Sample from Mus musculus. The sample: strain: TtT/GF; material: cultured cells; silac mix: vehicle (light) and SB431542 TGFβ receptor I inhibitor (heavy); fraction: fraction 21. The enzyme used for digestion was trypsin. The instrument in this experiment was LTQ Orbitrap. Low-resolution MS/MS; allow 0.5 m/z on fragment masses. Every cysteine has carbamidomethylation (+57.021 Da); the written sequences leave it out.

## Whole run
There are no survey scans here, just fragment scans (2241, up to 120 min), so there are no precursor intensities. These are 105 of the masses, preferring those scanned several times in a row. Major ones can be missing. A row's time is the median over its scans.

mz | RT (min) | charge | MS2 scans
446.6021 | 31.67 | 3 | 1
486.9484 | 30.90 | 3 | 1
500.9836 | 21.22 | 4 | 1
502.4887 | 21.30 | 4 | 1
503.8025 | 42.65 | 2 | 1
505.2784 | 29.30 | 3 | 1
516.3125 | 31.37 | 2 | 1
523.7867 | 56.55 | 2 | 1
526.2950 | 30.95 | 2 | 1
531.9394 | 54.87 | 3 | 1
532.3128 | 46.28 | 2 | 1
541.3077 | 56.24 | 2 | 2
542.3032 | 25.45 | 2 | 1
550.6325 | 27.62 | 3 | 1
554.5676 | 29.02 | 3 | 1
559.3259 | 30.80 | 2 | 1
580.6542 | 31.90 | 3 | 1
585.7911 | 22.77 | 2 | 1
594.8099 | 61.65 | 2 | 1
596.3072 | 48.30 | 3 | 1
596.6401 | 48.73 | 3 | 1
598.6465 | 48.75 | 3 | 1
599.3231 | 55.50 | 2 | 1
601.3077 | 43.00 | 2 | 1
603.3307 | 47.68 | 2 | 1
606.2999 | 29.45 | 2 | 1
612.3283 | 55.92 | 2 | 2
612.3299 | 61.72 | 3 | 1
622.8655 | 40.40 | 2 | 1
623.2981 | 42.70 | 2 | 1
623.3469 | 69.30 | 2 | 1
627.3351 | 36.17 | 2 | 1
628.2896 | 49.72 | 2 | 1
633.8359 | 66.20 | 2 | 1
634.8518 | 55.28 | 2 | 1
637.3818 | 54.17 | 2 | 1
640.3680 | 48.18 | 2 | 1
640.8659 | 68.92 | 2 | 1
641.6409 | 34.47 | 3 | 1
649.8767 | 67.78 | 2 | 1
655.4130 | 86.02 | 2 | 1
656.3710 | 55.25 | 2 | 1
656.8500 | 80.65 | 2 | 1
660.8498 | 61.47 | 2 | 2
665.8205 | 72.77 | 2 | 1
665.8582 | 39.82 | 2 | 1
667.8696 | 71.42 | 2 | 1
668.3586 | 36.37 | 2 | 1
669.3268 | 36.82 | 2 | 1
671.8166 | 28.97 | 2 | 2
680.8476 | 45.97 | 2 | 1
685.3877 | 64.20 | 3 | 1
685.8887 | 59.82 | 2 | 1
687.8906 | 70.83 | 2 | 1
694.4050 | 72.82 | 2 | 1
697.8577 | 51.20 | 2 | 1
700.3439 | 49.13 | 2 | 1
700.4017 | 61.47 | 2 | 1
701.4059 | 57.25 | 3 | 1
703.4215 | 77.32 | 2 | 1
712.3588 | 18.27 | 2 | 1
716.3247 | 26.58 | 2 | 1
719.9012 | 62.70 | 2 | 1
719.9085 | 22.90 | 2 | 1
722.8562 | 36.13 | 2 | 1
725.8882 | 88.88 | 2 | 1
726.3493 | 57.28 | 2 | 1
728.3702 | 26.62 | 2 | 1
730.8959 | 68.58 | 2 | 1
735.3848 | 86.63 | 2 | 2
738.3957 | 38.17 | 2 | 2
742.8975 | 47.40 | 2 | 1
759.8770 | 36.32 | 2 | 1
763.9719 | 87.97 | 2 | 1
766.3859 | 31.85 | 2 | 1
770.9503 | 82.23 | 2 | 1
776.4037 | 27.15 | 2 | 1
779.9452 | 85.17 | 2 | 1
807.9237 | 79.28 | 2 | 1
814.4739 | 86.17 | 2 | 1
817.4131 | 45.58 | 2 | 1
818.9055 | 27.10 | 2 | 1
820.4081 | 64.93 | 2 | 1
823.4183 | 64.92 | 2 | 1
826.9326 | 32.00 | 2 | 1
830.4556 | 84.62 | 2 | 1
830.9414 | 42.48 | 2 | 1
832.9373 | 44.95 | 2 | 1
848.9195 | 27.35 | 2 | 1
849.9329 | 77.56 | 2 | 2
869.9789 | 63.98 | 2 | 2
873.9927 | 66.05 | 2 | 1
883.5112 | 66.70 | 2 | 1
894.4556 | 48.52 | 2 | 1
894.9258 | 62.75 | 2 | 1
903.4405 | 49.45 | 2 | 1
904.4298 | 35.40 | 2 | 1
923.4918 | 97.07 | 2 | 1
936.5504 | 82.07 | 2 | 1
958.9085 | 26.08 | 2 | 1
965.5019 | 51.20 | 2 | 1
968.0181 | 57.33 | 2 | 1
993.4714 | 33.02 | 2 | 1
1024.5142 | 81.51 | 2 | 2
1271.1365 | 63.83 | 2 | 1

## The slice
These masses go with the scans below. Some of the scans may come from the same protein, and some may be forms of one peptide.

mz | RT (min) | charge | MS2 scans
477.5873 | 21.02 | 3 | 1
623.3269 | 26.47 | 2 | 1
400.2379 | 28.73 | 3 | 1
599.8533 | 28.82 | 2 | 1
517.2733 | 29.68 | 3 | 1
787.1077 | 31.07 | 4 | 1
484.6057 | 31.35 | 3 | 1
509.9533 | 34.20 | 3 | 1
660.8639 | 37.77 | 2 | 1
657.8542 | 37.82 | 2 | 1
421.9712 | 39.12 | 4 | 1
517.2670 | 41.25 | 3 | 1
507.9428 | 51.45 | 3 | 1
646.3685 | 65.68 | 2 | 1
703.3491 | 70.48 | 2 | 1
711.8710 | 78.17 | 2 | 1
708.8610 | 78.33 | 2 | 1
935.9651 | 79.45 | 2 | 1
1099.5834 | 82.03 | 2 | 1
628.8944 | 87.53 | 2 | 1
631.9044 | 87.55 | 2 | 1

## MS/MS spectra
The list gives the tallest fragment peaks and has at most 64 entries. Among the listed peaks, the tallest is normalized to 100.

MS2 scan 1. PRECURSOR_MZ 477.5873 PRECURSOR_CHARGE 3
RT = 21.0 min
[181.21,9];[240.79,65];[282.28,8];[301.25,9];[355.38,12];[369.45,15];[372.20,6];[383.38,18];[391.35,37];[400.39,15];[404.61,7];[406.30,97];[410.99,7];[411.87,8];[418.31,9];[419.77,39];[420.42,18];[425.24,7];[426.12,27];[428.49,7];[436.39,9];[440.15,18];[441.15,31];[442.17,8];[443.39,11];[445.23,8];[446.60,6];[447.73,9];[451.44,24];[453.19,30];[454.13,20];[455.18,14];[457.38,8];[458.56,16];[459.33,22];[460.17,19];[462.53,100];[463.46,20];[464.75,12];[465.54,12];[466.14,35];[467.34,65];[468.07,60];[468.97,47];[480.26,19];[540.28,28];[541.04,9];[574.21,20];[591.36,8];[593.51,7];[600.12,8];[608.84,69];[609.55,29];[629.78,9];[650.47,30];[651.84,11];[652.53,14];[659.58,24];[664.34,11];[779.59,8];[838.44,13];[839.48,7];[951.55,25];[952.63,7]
Peptide call: LTHYHEGLPTTR[Label:13C(6)] (prob. 99%)
Assigned peaks:
181.21: y1
282.28: y2
383.38: y3
480.26: y4
240.79: y4++
593.51: y5
650.47: y6
779.59: y7
540.28: y9++
608.84: y10++
406.30: y10+++
659.58: y11++
440.15: y11+++
652.53: b5
391.35: b6++
838.44: b7
419.77: b7++
951.55: b8
410.99: b7-H2O++
467.34: b8-H2O++
839.48: b7 isotope
952.63: b8 isotope

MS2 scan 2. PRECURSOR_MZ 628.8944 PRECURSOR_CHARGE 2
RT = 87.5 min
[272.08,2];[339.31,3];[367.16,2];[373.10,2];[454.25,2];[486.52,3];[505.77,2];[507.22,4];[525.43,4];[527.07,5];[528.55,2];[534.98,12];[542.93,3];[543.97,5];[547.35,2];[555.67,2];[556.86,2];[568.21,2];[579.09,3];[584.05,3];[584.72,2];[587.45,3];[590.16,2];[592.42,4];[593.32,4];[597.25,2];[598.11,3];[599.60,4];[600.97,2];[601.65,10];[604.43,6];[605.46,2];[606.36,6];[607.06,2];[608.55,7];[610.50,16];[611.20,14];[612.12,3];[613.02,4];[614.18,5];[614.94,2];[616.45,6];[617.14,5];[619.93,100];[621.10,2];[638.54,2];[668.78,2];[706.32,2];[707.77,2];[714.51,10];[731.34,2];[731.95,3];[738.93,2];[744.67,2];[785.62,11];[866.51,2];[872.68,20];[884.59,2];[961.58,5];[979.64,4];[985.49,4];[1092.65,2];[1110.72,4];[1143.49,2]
Peptide call: LGTLSALDILIK (prob. 99%)
Assigned peaks:
486.52: y4
601.65: y5
714.51: y6
785.62: y7
872.68: y8
543.97: y10++
884.59: b9
1110.72: b11
534.98: y10-H2O++
525.43: b6-H2O
638.54: b7-H2O
866.51: b9-H2O
979.64: b10-H2O
619.93: precursor-H2O++

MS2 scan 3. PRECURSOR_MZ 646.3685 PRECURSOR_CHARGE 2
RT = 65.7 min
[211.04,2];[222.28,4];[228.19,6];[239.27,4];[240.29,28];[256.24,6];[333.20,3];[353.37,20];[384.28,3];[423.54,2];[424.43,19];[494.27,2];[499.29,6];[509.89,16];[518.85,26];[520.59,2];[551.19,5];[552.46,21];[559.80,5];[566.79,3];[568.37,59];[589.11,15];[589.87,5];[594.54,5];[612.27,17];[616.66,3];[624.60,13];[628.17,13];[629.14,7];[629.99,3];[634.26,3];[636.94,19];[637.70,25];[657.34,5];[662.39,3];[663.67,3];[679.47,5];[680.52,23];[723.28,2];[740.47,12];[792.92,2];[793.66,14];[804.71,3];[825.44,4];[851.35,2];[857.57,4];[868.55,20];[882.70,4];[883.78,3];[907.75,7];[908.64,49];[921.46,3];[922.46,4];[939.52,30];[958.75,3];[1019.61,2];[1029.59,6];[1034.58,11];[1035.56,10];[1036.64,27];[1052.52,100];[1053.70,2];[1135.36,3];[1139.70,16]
Peptide call: GVVQDLQQAISK[Label:13C(6)] (prob. 99%)
Assigned peaks:
240.29: y2
353.37: y3
424.43: y4
552.46: y5
680.52: y6
793.66: y7
908.64: y8
1036.64: y9
518.85: y9++
568.37: y10++
256.24: b3
384.28: b4
499.29: b5
740.47: b7
868.55: b8
939.52: b9
1052.52: b10
1139.70: b11
222.28: y2-H2O
1019.61: y9-NH3
509.89: y9-H2O++
594.54: b6-H2O
1034.58: b10-H2O
228.19: a3
637.70: precursor-H2O++
1053.70: b10 isotope

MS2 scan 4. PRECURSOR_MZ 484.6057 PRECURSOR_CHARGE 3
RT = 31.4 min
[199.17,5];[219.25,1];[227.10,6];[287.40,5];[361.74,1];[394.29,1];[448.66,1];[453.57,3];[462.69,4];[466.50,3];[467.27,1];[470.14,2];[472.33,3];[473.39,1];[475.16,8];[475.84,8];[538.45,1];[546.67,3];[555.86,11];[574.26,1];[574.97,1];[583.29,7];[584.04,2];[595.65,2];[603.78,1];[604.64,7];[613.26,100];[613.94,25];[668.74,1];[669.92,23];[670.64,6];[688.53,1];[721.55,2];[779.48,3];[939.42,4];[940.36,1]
Peptide call: ILDWHVANTDK[Label:13C(6)]K[Label:13C(6)] (prob. 99%)
Assigned peaks:
287.40: y2
462.69: y8++
555.86: y9++
613.26: y10++
669.92: y11++
227.10: b2
475.16: b8++
583.29: b10++
199.17: a2

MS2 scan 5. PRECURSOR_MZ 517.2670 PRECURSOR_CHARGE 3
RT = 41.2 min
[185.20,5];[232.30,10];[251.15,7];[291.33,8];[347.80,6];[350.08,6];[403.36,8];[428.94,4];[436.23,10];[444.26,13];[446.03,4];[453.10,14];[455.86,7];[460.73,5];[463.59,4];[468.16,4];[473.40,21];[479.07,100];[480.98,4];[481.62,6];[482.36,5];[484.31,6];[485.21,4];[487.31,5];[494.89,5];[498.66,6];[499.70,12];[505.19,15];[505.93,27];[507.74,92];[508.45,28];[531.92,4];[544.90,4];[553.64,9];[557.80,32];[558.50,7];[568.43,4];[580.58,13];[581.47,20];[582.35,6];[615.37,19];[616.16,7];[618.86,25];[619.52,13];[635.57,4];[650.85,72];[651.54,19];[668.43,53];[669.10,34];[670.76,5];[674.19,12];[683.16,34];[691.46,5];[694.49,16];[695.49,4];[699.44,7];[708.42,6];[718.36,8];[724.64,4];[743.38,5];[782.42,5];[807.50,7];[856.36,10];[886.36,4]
Peptide call: DK[Label:13C(6)]ADFCIIHYAGK[Label:13C(6)] (prob. 99%)
Assigned peaks:
444.26: y4
581.47: y5
694.49: y6
347.80: y6++
807.50: y7
484.31: y8++
557.80: y9++
615.37: y10++
650.85: y11++
479.07: y12+++
436.23: b4
743.38: b6
856.36: b7
553.64: b9++
635.57: b10++
699.44: b12++
232.30: y6+++ or b2-H2O
582.35: y5 isotope
695.49: y6 isotope

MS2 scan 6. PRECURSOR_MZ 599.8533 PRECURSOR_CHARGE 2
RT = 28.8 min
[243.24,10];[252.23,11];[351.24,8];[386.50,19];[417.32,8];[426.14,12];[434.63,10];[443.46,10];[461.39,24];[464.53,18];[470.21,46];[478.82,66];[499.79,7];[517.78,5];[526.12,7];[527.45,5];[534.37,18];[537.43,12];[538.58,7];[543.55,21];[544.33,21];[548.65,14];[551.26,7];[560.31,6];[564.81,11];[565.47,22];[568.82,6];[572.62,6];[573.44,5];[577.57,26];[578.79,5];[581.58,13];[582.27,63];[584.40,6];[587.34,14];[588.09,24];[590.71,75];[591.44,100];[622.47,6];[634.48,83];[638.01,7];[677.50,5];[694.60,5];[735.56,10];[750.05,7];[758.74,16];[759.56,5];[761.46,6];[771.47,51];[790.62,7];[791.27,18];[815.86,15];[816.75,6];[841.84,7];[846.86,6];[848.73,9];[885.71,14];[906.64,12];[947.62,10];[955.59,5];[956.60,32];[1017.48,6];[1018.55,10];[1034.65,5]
Peptide call: LEANHGLLVAR[Label:13C(6)] (prob. 99%)
Assigned peaks:
252.23: y2
351.24: y3
464.53: y4
577.57: y5
634.48: y6
771.47: y7
386.50: y7++
885.71: y8
443.46: y8++
956.60: y9
478.82: y9++
543.55: y10++
243.24: b2
565.47: b5
622.47: b6
735.56: b7
848.73: b8
947.62: b9
1018.55: b10
537.43: a5
590.71: precursor-H2O++

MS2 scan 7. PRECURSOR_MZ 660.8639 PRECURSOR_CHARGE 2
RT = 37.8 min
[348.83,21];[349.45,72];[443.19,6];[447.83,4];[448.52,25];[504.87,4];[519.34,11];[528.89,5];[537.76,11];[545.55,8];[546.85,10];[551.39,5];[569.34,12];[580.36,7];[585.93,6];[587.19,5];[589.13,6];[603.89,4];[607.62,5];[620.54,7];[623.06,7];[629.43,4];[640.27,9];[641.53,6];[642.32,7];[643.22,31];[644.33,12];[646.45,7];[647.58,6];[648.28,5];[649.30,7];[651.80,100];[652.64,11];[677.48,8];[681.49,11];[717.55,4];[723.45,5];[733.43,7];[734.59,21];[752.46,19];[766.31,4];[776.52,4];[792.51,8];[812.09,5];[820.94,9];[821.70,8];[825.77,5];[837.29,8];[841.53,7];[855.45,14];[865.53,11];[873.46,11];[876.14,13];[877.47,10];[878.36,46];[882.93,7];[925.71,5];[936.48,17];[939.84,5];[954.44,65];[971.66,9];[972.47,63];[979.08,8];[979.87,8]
Peptide call: LDLTGSGGTAVPAR[Label:13C(6)] (prob. 99%)
Assigned peaks:
349.45: y3
448.52: y4
519.34: y5
620.54: y6
677.48: y7
734.59: y8
878.36: y10
546.85: y12++
443.19: b4
587.19: b6
873.46: b10
972.47: b11
569.34: b6-H2O
855.45: b10-H2O
954.44: b11-H2O
651.80: precursor-H2O++

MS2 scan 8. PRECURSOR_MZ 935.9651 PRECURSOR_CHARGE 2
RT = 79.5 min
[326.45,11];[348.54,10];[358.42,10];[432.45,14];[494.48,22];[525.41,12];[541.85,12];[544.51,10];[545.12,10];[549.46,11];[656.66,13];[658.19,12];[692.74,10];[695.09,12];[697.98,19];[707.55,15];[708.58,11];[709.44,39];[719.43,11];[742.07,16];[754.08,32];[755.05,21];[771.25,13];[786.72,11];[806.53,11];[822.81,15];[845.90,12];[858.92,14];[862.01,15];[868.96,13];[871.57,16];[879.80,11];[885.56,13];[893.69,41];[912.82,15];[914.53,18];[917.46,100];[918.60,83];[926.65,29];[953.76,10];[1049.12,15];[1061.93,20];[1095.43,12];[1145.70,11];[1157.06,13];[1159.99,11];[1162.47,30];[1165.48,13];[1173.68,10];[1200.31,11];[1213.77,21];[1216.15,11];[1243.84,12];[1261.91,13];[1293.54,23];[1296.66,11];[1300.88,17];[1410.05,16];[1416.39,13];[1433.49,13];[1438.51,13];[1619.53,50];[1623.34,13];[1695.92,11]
Peptide call: AVCMLSNTTAIAEAWAR[Label:13C(6)] (prob. 99%)
Assigned peaks:
709.44: y6
893.69: y8
1095.43: y10
1296.66: y12
1410.05: y13
771.25: y14++
1162.47: b11
1619.53: b15
1145.70: b11-NH3

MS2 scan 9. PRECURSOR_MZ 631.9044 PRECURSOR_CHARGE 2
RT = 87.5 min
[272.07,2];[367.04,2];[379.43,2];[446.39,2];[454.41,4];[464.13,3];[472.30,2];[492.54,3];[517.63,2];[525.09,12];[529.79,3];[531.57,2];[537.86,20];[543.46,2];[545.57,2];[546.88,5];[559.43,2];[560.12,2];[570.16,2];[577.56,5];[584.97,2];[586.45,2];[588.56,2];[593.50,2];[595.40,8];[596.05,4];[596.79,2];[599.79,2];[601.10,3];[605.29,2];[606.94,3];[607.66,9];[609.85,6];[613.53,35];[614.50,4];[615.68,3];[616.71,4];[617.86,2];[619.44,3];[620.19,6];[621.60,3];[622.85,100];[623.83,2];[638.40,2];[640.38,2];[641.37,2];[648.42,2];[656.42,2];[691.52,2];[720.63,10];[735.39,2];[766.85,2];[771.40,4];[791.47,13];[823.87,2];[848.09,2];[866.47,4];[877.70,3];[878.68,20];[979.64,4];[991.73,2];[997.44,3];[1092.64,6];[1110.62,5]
Relative to scan 2, this peptide measures about 6.02 Da heavier. Shared peaks include that scan's b11. Moved by the same mass: scan 2's y5 to 607.66, y6 to 720.63, y7 to 791.47, y8 to 878.68.
Peptide call: LGTLSALDILIK[Label:13C(6)] (prob. 99%)
Assigned peaks:
379.43: y3
607.66: y5
720.63: y6
791.47: y7
878.68: y8
991.73: y9
771.40: b8
997.44: b10
1110.62: b11
537.86: y10-H2O++
367.04: b4-H2O
525.09: b6-H2O
638.40: b7-H2O
866.47: b9-H2O
979.64: b10-H2O
622.85: precursor-H2O++

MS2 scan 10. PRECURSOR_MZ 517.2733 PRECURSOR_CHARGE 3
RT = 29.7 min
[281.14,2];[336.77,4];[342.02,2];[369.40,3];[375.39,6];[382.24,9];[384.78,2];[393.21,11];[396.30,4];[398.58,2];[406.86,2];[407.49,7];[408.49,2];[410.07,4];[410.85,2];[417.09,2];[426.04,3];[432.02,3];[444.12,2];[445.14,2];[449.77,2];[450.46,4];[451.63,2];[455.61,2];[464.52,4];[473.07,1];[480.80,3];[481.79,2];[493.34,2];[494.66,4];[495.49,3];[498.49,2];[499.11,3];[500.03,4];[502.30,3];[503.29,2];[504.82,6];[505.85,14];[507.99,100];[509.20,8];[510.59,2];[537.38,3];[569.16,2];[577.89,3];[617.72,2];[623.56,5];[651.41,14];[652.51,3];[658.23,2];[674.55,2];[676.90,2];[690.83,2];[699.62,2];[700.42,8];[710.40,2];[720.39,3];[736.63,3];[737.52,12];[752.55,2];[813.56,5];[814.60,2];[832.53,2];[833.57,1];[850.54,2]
Peptide call: ANHTIYINNLNEK[Label:13C(6)] (prob. 99%)
Assigned peaks:
396.30: y3
623.56: y5
737.52: y6
369.40: y6++
850.54: y7
537.38: b5
700.42: b6
813.56: b7
577.89: b10++
814.60: b7 isotope

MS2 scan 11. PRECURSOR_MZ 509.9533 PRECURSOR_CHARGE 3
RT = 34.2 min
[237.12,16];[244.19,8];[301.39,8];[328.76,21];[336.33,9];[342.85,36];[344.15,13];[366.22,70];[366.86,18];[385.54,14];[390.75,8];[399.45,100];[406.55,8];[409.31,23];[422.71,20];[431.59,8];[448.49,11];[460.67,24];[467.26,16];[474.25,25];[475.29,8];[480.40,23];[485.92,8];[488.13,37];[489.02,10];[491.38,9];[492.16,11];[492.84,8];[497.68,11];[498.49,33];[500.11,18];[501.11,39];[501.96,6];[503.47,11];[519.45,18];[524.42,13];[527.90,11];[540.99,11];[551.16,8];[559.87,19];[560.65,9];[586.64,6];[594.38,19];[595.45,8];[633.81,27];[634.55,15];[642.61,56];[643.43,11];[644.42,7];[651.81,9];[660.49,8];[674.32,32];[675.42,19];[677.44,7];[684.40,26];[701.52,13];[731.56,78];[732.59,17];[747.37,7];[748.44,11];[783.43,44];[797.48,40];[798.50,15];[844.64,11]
Peptide call: AHQHPLLPDAPGIR[Label:13C(6)] (prob. 99%)
Assigned peaks:
519.45: y5
731.56: y7
366.22: y7++
422.71: y8++
527.90: y10++
660.49: y12++
474.25: b4
684.40: b6
342.85: b6++
797.48: b7
399.45: b7++
540.99: b10++
674.32: b13++
475.29: b4 isotope
732.59: y7 isotope
798.50: b7 isotope

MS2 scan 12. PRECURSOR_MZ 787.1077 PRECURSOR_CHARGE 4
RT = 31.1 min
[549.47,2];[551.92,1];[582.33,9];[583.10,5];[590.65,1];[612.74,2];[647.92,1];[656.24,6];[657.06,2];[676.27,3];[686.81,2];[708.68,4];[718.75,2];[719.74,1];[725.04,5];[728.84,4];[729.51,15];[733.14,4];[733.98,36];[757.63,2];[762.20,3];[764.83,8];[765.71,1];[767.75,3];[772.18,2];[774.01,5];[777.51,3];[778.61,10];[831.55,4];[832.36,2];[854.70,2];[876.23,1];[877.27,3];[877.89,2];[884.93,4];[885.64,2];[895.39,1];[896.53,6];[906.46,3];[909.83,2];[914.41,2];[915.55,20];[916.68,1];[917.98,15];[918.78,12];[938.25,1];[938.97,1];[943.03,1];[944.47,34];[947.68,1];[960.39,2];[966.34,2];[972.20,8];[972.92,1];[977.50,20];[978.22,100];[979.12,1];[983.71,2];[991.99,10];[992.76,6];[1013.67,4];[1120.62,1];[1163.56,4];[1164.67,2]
Peptide call: TLTSGGHAEHEGK[Label:13C(6)]PYCNHPCYSAMFGPK[Label:13C(6)] (prob. 99%)
Assigned peaks:
906.46: y8
1163.56: y10
582.33: y10++
917.98: y15++
1013.67: y17++
944.47: y25+++
978.22: y26+++
991.99: b18++
1164.67: y10 isotope

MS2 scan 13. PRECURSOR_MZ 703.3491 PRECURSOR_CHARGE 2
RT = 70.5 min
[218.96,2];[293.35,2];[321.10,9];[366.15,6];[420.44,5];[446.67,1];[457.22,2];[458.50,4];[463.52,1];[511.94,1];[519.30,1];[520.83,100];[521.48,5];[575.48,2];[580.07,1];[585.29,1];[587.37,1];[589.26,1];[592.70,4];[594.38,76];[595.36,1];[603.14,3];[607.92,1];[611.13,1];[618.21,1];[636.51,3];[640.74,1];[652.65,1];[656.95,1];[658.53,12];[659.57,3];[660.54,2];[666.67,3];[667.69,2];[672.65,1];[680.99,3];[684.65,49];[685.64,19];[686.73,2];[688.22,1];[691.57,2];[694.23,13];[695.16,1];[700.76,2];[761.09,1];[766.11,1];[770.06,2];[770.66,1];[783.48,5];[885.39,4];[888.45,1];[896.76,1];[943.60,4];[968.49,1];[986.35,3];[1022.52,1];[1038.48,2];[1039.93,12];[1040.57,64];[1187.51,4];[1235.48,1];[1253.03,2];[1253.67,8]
Peptide call: AFFPCFDTPAVK[Label:13C(6)] (prob. 99%)
Assigned peaks:
420.44: y4
521.48: y5
636.51: y6
783.48: y7
943.60: y8
1040.57: y9
520.83: y9++
1187.51: y10
594.38: y10++
218.96: b2
366.15: b3
885.39: b7
986.35: b8
1253.67: b11
694.23: precursor-H2O++

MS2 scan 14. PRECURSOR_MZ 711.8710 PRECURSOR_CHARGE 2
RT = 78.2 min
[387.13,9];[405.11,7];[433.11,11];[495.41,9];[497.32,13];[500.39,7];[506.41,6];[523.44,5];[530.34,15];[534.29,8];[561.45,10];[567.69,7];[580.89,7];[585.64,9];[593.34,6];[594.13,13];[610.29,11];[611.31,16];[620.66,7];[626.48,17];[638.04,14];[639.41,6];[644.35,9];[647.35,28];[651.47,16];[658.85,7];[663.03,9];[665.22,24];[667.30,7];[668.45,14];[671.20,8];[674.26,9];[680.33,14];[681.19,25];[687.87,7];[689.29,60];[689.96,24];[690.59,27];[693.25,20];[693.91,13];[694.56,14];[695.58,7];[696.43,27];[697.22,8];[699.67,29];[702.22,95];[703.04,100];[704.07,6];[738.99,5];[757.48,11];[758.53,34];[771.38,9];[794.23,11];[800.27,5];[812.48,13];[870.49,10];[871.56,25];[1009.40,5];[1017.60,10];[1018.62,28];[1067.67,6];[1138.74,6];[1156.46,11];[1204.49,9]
Peptide call: AFSVFLFNTENK[Label:13C(6)] (prob. 99%)
Assigned peaks:
497.32: y4
611.31: y5
758.53: y6
871.56: y7
1018.62: y8
812.48: b7
593.34: y5-H2O
534.29: b5-H2O
647.35: b6-H2O
1138.74: b10-H2O
703.04: precursor-H2O++

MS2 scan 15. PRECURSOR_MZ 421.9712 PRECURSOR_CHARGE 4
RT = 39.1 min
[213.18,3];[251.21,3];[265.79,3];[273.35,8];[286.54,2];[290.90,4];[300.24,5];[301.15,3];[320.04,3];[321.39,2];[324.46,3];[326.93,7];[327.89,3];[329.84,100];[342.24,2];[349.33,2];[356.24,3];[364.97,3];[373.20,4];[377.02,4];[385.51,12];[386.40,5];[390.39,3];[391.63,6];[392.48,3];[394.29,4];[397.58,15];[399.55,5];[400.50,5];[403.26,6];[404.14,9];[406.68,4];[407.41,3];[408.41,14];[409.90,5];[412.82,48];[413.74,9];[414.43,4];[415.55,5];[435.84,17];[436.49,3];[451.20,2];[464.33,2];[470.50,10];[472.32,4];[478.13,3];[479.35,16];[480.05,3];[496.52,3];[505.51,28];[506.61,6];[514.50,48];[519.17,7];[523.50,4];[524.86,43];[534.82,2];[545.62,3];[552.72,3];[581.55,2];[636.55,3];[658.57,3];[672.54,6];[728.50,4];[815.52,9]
Peptide call: LYHWQSPDIHQVR[Label:13C(6)] (prob. 99%)
Assigned peaks:
273.35: y4++
658.57: y5
329.84: y5++
435.84: y7++
479.35: y8++
524.86: y12+++
414.43: b3
728.50: b5
815.52: b6
514.50: b8++
505.51: b8-H2O++
408.41: y3 or b6++
470.50: y11+++ or y8-H2O++

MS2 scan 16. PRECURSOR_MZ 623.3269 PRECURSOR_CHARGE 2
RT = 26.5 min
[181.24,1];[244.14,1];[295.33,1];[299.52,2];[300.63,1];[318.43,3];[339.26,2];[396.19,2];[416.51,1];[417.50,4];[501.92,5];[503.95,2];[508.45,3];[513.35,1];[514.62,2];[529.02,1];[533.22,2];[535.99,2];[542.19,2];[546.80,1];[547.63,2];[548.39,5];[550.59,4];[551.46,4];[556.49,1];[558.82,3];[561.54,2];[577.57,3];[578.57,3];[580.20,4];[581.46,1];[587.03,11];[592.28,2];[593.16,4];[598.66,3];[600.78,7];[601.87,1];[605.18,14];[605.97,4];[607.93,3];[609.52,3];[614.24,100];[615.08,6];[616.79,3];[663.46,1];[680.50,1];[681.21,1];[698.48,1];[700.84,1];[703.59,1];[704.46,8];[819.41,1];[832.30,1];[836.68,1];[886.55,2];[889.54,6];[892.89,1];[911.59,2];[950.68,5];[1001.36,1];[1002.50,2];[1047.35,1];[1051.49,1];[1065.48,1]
Peptide call: ENLGQGVMVHR[Label:13C(6)] (prob. 99%)
Assigned peaks:
548.39: y4
704.46: y6
889.54: y8
501.92: y9++
558.82: y10++
542.19: b5
911.59: b9-NH3
614.24: precursor-H2O++

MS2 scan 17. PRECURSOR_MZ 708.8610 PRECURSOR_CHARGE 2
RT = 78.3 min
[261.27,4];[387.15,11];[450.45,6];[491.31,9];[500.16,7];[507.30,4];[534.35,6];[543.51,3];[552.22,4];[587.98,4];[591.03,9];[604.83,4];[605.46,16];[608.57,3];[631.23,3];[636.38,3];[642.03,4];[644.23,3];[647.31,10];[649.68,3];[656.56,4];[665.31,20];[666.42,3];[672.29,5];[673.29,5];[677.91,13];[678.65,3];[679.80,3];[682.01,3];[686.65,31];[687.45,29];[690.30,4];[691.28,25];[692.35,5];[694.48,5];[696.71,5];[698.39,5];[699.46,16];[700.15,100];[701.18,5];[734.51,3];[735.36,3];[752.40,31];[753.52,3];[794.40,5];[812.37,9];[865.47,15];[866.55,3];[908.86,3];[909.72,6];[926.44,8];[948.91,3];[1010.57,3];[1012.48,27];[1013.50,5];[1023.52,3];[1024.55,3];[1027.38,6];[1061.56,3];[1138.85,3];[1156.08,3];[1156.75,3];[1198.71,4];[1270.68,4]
Compared with scan 14, the neutral mass is about 6.02 Da lighter. Shared peaks include scan 14's b7. Moved by the same mass: that scan's y4 to 491.31, y5 to 605.46, y6 to 752.40, y7 to 865.47, y8 to 1012.48.
Peptide call: AFSVFLFNTENK (prob. 99%)
Assigned peaks:
261.27: y2
491.31: y4
605.46: y5
752.40: y6
865.47: y7
1012.48: y8
1198.71: y10
552.22: b5
665.31: b6
812.37: b7
926.44: b8
1027.38: b9
1270.68: b11
735.36: y6-NH3
591.03: y10-H2O++
387.15: b4-H2O
534.35: b5-H2O
647.31: b6-H2O
794.40: b7-H2O
1010.57: b9-NH3
700.15: precursor-H2O++
666.42: b6 isotope
753.52: y6 isotope
866.55: y7 isotope
1013.50: y8 isotope

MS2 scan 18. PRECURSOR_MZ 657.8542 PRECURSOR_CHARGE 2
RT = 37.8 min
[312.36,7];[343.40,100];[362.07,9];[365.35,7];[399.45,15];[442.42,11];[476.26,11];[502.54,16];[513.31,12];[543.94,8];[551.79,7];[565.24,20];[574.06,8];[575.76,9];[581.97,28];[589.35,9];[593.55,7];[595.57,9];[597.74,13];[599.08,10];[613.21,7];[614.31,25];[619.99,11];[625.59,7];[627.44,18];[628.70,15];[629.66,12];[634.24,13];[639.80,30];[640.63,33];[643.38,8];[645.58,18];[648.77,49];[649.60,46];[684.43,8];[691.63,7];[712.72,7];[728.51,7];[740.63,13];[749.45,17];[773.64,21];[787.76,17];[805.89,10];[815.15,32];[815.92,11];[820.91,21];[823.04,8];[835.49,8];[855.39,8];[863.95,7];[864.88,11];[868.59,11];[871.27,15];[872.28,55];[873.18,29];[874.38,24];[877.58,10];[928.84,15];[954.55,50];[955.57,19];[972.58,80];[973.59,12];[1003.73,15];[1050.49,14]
Compared with scan 7, the neutral mass is about 6.02 Da lighter. Shared peaks include that scan's b11. Moved by the same mass: that scan's y3 to 343.40, y4 to 442.42, y5 to 513.31, y6 to 614.31, y8 to 728.51.
Peptide call: LDLTGSGGTAVPAR (prob. 99%)
Assigned peaks:
343.40: y3
442.42: y4
513.31: y5
614.31: y6
728.51: y8
815.15: y9
872.28: y10
543.94: y12++
972.58: b11
648.77: precursor-H2O++
873.18: y10 isotope

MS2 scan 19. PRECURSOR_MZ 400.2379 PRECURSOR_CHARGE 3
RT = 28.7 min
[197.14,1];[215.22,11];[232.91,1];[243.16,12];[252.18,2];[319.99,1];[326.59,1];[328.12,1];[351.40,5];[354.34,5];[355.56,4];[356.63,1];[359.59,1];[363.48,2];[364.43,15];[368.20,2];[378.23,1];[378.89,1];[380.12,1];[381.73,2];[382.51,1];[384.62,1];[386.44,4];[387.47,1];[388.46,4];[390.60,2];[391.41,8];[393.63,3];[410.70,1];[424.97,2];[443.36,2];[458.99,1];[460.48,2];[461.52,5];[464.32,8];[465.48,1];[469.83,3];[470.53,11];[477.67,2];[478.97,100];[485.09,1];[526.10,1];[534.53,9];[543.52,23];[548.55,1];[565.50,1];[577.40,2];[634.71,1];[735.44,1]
The same neutral mass as scan 6, in a different charge state and at about the same time. The peaks in common include that scan's b2, y4, y7++, y9++ and y10++.
Peptide call: LEANHGLLVAR[Label:13C(6)] (prob. 99%)
Assigned peaks:
464.32: y4
386.44: y7++
478.97: y9++
543.52: y10++
243.16: b2
368.20: b7++
469.83: y9-H2O++
470.53: y9-NH3++
534.53: y10-H2O++
215.22: a2
465.48: y4 isotope

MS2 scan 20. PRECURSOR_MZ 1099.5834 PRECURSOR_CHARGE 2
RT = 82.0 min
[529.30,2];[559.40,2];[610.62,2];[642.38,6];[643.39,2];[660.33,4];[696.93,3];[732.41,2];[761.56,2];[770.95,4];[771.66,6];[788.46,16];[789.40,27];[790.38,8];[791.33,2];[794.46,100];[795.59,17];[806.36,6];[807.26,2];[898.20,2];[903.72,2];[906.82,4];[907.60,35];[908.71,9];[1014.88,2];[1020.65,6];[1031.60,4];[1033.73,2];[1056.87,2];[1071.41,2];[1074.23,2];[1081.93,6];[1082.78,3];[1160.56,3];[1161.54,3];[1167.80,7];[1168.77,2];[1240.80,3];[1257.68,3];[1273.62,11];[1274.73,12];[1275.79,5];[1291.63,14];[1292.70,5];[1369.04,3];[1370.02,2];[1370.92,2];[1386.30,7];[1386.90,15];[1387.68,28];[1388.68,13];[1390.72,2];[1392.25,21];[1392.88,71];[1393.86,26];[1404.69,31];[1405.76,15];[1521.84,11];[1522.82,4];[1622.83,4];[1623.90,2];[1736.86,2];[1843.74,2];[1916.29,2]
Peptide call: LGYAGNTEPQFIIPSCIAIK[Label:13C(6)] (prob. 99%)
Assigned peaks:
794.46: y7
907.60: y8
1020.65: y9
1167.80: y10
1392.88: y12
696.93: y12++
1521.84: y13
1622.83: y14
806.36: b8
1031.60: b10
1291.63: b12
1404.69: b13
660.33: b7-NH3
788.46: b8-H2O
789.40: b8-NH3
1160.56: b11-H2O
1161.54: b11-NH3
1273.62: b12-H2O
1274.73: b12-NH3
1387.68: b13-NH3
790.38: b8-NH3 isotope
795.59: y7 isotope
807.26: b8 isotope
908.71: y8 isotope
1168.77: y10 isotope
1275.79: b12-NH3 isotope
1292.70: b12 isotope
1388.68: b13-NH3 isotope
1393.86: y12 isotope
1405.76: b13 isotope
1522.82: y13 isotope
1623.90: y14 isotope

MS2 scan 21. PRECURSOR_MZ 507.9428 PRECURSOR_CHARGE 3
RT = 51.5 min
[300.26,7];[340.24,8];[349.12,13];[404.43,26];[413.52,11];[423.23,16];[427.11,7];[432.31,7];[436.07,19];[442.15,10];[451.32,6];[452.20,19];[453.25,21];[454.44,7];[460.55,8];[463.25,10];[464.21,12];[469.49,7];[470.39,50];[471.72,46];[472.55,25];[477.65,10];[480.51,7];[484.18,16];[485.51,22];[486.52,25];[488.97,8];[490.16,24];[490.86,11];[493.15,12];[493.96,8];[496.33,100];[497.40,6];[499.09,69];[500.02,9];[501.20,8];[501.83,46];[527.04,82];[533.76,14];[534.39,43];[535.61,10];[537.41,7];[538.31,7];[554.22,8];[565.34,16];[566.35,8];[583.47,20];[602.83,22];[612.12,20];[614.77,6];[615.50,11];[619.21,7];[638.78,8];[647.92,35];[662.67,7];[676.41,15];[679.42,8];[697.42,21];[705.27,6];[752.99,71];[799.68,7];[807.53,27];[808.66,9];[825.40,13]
Peptide call: QVEILNQYPHFK[Label:13C(6)] (prob. 99%)
Assigned peaks:
300.26: y2
534.39: y4
527.04: y8++
647.92: y10++
612.12: b10++
807.53: b7-H2O
413.52: y6++ or b7++
470.39: y7++ or b4
583.47: b5 or y9++
679.42: y5-H2O or b6-H2O
697.42: y5 or b6
825.40: y6 or b7
808.66: b7-H2O isotope

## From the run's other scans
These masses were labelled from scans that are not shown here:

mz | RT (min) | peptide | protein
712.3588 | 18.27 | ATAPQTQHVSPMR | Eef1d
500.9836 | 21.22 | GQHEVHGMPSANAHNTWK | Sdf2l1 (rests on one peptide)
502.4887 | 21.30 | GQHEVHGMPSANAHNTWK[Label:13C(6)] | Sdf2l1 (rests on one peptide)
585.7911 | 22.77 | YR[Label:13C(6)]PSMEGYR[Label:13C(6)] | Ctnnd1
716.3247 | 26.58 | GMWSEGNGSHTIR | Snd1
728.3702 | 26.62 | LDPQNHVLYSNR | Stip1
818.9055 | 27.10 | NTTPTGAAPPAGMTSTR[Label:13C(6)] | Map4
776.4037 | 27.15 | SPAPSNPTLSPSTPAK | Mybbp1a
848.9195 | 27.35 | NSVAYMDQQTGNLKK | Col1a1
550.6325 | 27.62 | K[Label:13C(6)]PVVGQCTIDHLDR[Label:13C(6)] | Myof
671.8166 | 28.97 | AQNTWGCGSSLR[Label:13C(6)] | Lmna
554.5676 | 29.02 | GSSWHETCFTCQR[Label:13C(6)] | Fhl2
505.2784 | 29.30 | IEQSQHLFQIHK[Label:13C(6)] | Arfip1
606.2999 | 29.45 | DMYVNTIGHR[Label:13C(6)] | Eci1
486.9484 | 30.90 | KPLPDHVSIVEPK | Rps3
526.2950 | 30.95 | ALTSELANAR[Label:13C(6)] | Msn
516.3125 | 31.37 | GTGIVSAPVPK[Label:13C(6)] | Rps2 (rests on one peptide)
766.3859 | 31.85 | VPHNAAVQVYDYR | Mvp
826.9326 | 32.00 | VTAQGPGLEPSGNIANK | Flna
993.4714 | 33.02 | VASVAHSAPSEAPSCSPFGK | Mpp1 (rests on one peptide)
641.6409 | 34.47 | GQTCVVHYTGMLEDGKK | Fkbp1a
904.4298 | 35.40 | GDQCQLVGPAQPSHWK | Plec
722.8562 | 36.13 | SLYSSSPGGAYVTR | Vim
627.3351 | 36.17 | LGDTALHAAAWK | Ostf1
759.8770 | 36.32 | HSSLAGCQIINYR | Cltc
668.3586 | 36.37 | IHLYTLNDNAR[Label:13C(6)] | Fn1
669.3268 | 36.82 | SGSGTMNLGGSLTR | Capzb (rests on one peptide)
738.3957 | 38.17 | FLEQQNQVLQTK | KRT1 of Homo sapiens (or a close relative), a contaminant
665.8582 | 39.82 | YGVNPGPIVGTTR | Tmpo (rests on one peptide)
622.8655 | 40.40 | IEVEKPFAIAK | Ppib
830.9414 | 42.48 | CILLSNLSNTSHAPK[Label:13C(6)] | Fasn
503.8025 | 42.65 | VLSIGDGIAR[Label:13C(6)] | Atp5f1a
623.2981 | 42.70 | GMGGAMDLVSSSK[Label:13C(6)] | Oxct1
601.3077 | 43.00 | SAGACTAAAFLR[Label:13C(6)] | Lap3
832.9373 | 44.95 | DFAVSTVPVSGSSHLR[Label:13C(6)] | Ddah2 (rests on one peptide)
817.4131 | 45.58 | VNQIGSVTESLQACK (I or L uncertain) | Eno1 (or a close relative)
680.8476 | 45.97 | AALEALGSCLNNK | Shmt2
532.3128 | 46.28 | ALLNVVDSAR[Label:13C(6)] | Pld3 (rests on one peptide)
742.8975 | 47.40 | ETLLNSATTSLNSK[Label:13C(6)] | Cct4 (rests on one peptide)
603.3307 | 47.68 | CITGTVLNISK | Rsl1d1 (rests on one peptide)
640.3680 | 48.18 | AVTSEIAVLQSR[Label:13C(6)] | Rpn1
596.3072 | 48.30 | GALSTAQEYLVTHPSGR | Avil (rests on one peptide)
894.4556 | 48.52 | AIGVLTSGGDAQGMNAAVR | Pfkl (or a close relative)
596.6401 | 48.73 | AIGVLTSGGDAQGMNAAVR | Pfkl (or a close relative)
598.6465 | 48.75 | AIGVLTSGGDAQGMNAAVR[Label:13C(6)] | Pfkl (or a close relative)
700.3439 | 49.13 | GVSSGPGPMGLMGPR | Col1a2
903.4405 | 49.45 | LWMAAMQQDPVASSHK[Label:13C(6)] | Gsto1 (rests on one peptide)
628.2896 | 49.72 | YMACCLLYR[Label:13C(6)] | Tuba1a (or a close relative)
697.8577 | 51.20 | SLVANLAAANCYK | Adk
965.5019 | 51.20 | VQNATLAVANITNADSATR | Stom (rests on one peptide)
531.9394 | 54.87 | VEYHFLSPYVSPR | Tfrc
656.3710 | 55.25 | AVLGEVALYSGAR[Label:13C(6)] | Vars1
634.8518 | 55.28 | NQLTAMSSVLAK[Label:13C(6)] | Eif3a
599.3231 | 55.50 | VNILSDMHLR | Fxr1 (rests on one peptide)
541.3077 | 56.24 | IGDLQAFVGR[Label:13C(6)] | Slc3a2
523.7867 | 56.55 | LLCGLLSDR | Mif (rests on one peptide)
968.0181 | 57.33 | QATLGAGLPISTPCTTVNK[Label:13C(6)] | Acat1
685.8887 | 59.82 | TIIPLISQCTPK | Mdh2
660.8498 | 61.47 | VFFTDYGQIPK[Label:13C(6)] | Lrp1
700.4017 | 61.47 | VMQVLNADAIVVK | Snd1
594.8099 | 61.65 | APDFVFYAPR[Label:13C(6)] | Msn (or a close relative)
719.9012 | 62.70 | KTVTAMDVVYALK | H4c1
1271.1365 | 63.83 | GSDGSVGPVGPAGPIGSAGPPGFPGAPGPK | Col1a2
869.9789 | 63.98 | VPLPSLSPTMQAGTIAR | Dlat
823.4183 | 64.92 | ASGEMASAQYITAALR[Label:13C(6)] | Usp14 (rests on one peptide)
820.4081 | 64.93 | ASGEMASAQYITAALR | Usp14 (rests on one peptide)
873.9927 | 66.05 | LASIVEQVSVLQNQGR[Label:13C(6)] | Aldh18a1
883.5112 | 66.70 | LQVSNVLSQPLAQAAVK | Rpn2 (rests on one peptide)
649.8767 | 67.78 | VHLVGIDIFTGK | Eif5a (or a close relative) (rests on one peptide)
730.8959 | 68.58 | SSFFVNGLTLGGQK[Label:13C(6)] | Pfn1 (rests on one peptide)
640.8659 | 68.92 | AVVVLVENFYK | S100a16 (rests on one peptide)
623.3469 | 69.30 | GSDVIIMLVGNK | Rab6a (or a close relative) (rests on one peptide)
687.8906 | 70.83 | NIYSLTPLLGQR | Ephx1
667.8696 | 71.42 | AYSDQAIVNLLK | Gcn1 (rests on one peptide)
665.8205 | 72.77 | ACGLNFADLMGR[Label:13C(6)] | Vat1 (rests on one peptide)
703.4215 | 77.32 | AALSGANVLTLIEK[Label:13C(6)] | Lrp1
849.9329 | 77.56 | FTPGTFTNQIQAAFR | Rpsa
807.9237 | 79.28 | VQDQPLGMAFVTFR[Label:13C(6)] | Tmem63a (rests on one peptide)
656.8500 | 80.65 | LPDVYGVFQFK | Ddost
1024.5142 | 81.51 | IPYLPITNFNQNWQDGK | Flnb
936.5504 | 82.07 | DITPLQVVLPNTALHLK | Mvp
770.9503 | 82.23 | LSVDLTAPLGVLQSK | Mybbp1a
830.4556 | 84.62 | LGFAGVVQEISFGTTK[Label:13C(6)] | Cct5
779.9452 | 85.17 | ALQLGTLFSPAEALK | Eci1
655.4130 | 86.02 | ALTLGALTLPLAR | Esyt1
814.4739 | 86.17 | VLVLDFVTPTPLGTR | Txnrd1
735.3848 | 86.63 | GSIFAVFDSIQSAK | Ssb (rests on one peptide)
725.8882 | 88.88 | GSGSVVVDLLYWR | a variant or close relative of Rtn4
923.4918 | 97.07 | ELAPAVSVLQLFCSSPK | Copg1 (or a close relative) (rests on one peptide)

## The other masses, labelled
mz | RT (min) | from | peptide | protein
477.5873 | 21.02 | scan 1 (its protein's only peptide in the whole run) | LTHYHEGLPTTR[Label:13C(6)] | Plod3 (rests on one peptide)
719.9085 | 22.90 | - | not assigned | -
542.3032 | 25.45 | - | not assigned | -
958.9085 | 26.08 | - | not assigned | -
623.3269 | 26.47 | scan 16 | ENLGQGVMVHR[Label:13C(6)] | Ephx1
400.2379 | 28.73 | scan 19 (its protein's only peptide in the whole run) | LEANHGLLVAR[Label:13C(6)] | Cavin3 (rests on one peptide)
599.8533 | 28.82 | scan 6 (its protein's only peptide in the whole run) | LEANHGLLVAR[Label:13C(6)] | Cavin3 (rests on one peptide)
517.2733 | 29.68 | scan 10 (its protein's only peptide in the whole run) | ANHTIYINNLNEK[Label:13C(6)] | Snrpa (rests on one peptide)
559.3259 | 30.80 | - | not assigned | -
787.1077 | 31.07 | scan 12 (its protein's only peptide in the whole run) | TLTSGGHAEHEGK[Label:13C(6)]PYCNHPCYSAMFGPK[Label:13C(6)] | Crip1 (rests on one peptide)
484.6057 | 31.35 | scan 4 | ILDWHVANTDK[Label:13C(6)]K[Label:13C(6)] | Taldo1
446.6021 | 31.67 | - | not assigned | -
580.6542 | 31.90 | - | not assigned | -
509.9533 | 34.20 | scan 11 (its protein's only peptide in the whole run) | AHQHPLLPDAPGIR[Label:13C(6)] | Cd248 (rests on one peptide)
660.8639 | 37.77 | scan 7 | LDLTGSGGTAVPAR[Label:13C(6)] | Hspa12a
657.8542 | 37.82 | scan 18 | LDLTGSGGTAVPAR | Hspa12a
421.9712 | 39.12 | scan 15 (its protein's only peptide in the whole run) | LYHWQSPDIHQVR[Label:13C(6)] | Pofut2 (rests on one peptide)
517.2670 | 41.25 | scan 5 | DK[Label:13C(6)]ADFCIIHYAGK[Label:13C(6)] | Myh9 (or a close relative)
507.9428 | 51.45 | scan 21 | QVEILNQYPHFK[Label:13C(6)] | Ephx1
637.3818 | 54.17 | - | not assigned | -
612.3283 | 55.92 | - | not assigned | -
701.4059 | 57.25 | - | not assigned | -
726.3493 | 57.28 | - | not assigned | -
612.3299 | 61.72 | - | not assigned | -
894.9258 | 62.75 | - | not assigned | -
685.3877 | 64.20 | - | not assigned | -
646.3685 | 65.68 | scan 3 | GVVQDLQQAISK[Label:13C(6)] | Eef1d
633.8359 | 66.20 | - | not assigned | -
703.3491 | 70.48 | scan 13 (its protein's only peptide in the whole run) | AFFPCFDTPAVK[Label:13C(6)] | Rnpep (rests on one peptide)
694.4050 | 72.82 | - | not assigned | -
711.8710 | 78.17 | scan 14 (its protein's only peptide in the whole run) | AFSVFLFNTENK[Label:13C(6)] | Idi1 (rests on one peptide)
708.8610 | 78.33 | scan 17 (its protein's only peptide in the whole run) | AFSVFLFNTENK | Idi1 (rests on one peptide)
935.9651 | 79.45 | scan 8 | AVCMLSNTTAIAEAWAR[Label:13C(6)] | Tuba1a (or a close relative)
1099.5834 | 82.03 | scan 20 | LGYAGNTEPQFIIPSCIAIK[Label:13C(6)] | Actr3
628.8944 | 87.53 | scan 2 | LGTLSALDILIK | Cand1
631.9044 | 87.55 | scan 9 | LGTLSALDILIK[Label:13C(6)] | Cand1
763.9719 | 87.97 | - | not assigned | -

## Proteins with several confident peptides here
- Scans 16 and 21: 2 peptides of Epoxide hydrolase 1 (Ephx1, Q9D379). These scans cover residues 106-117 and 376-386 of its 455 residues.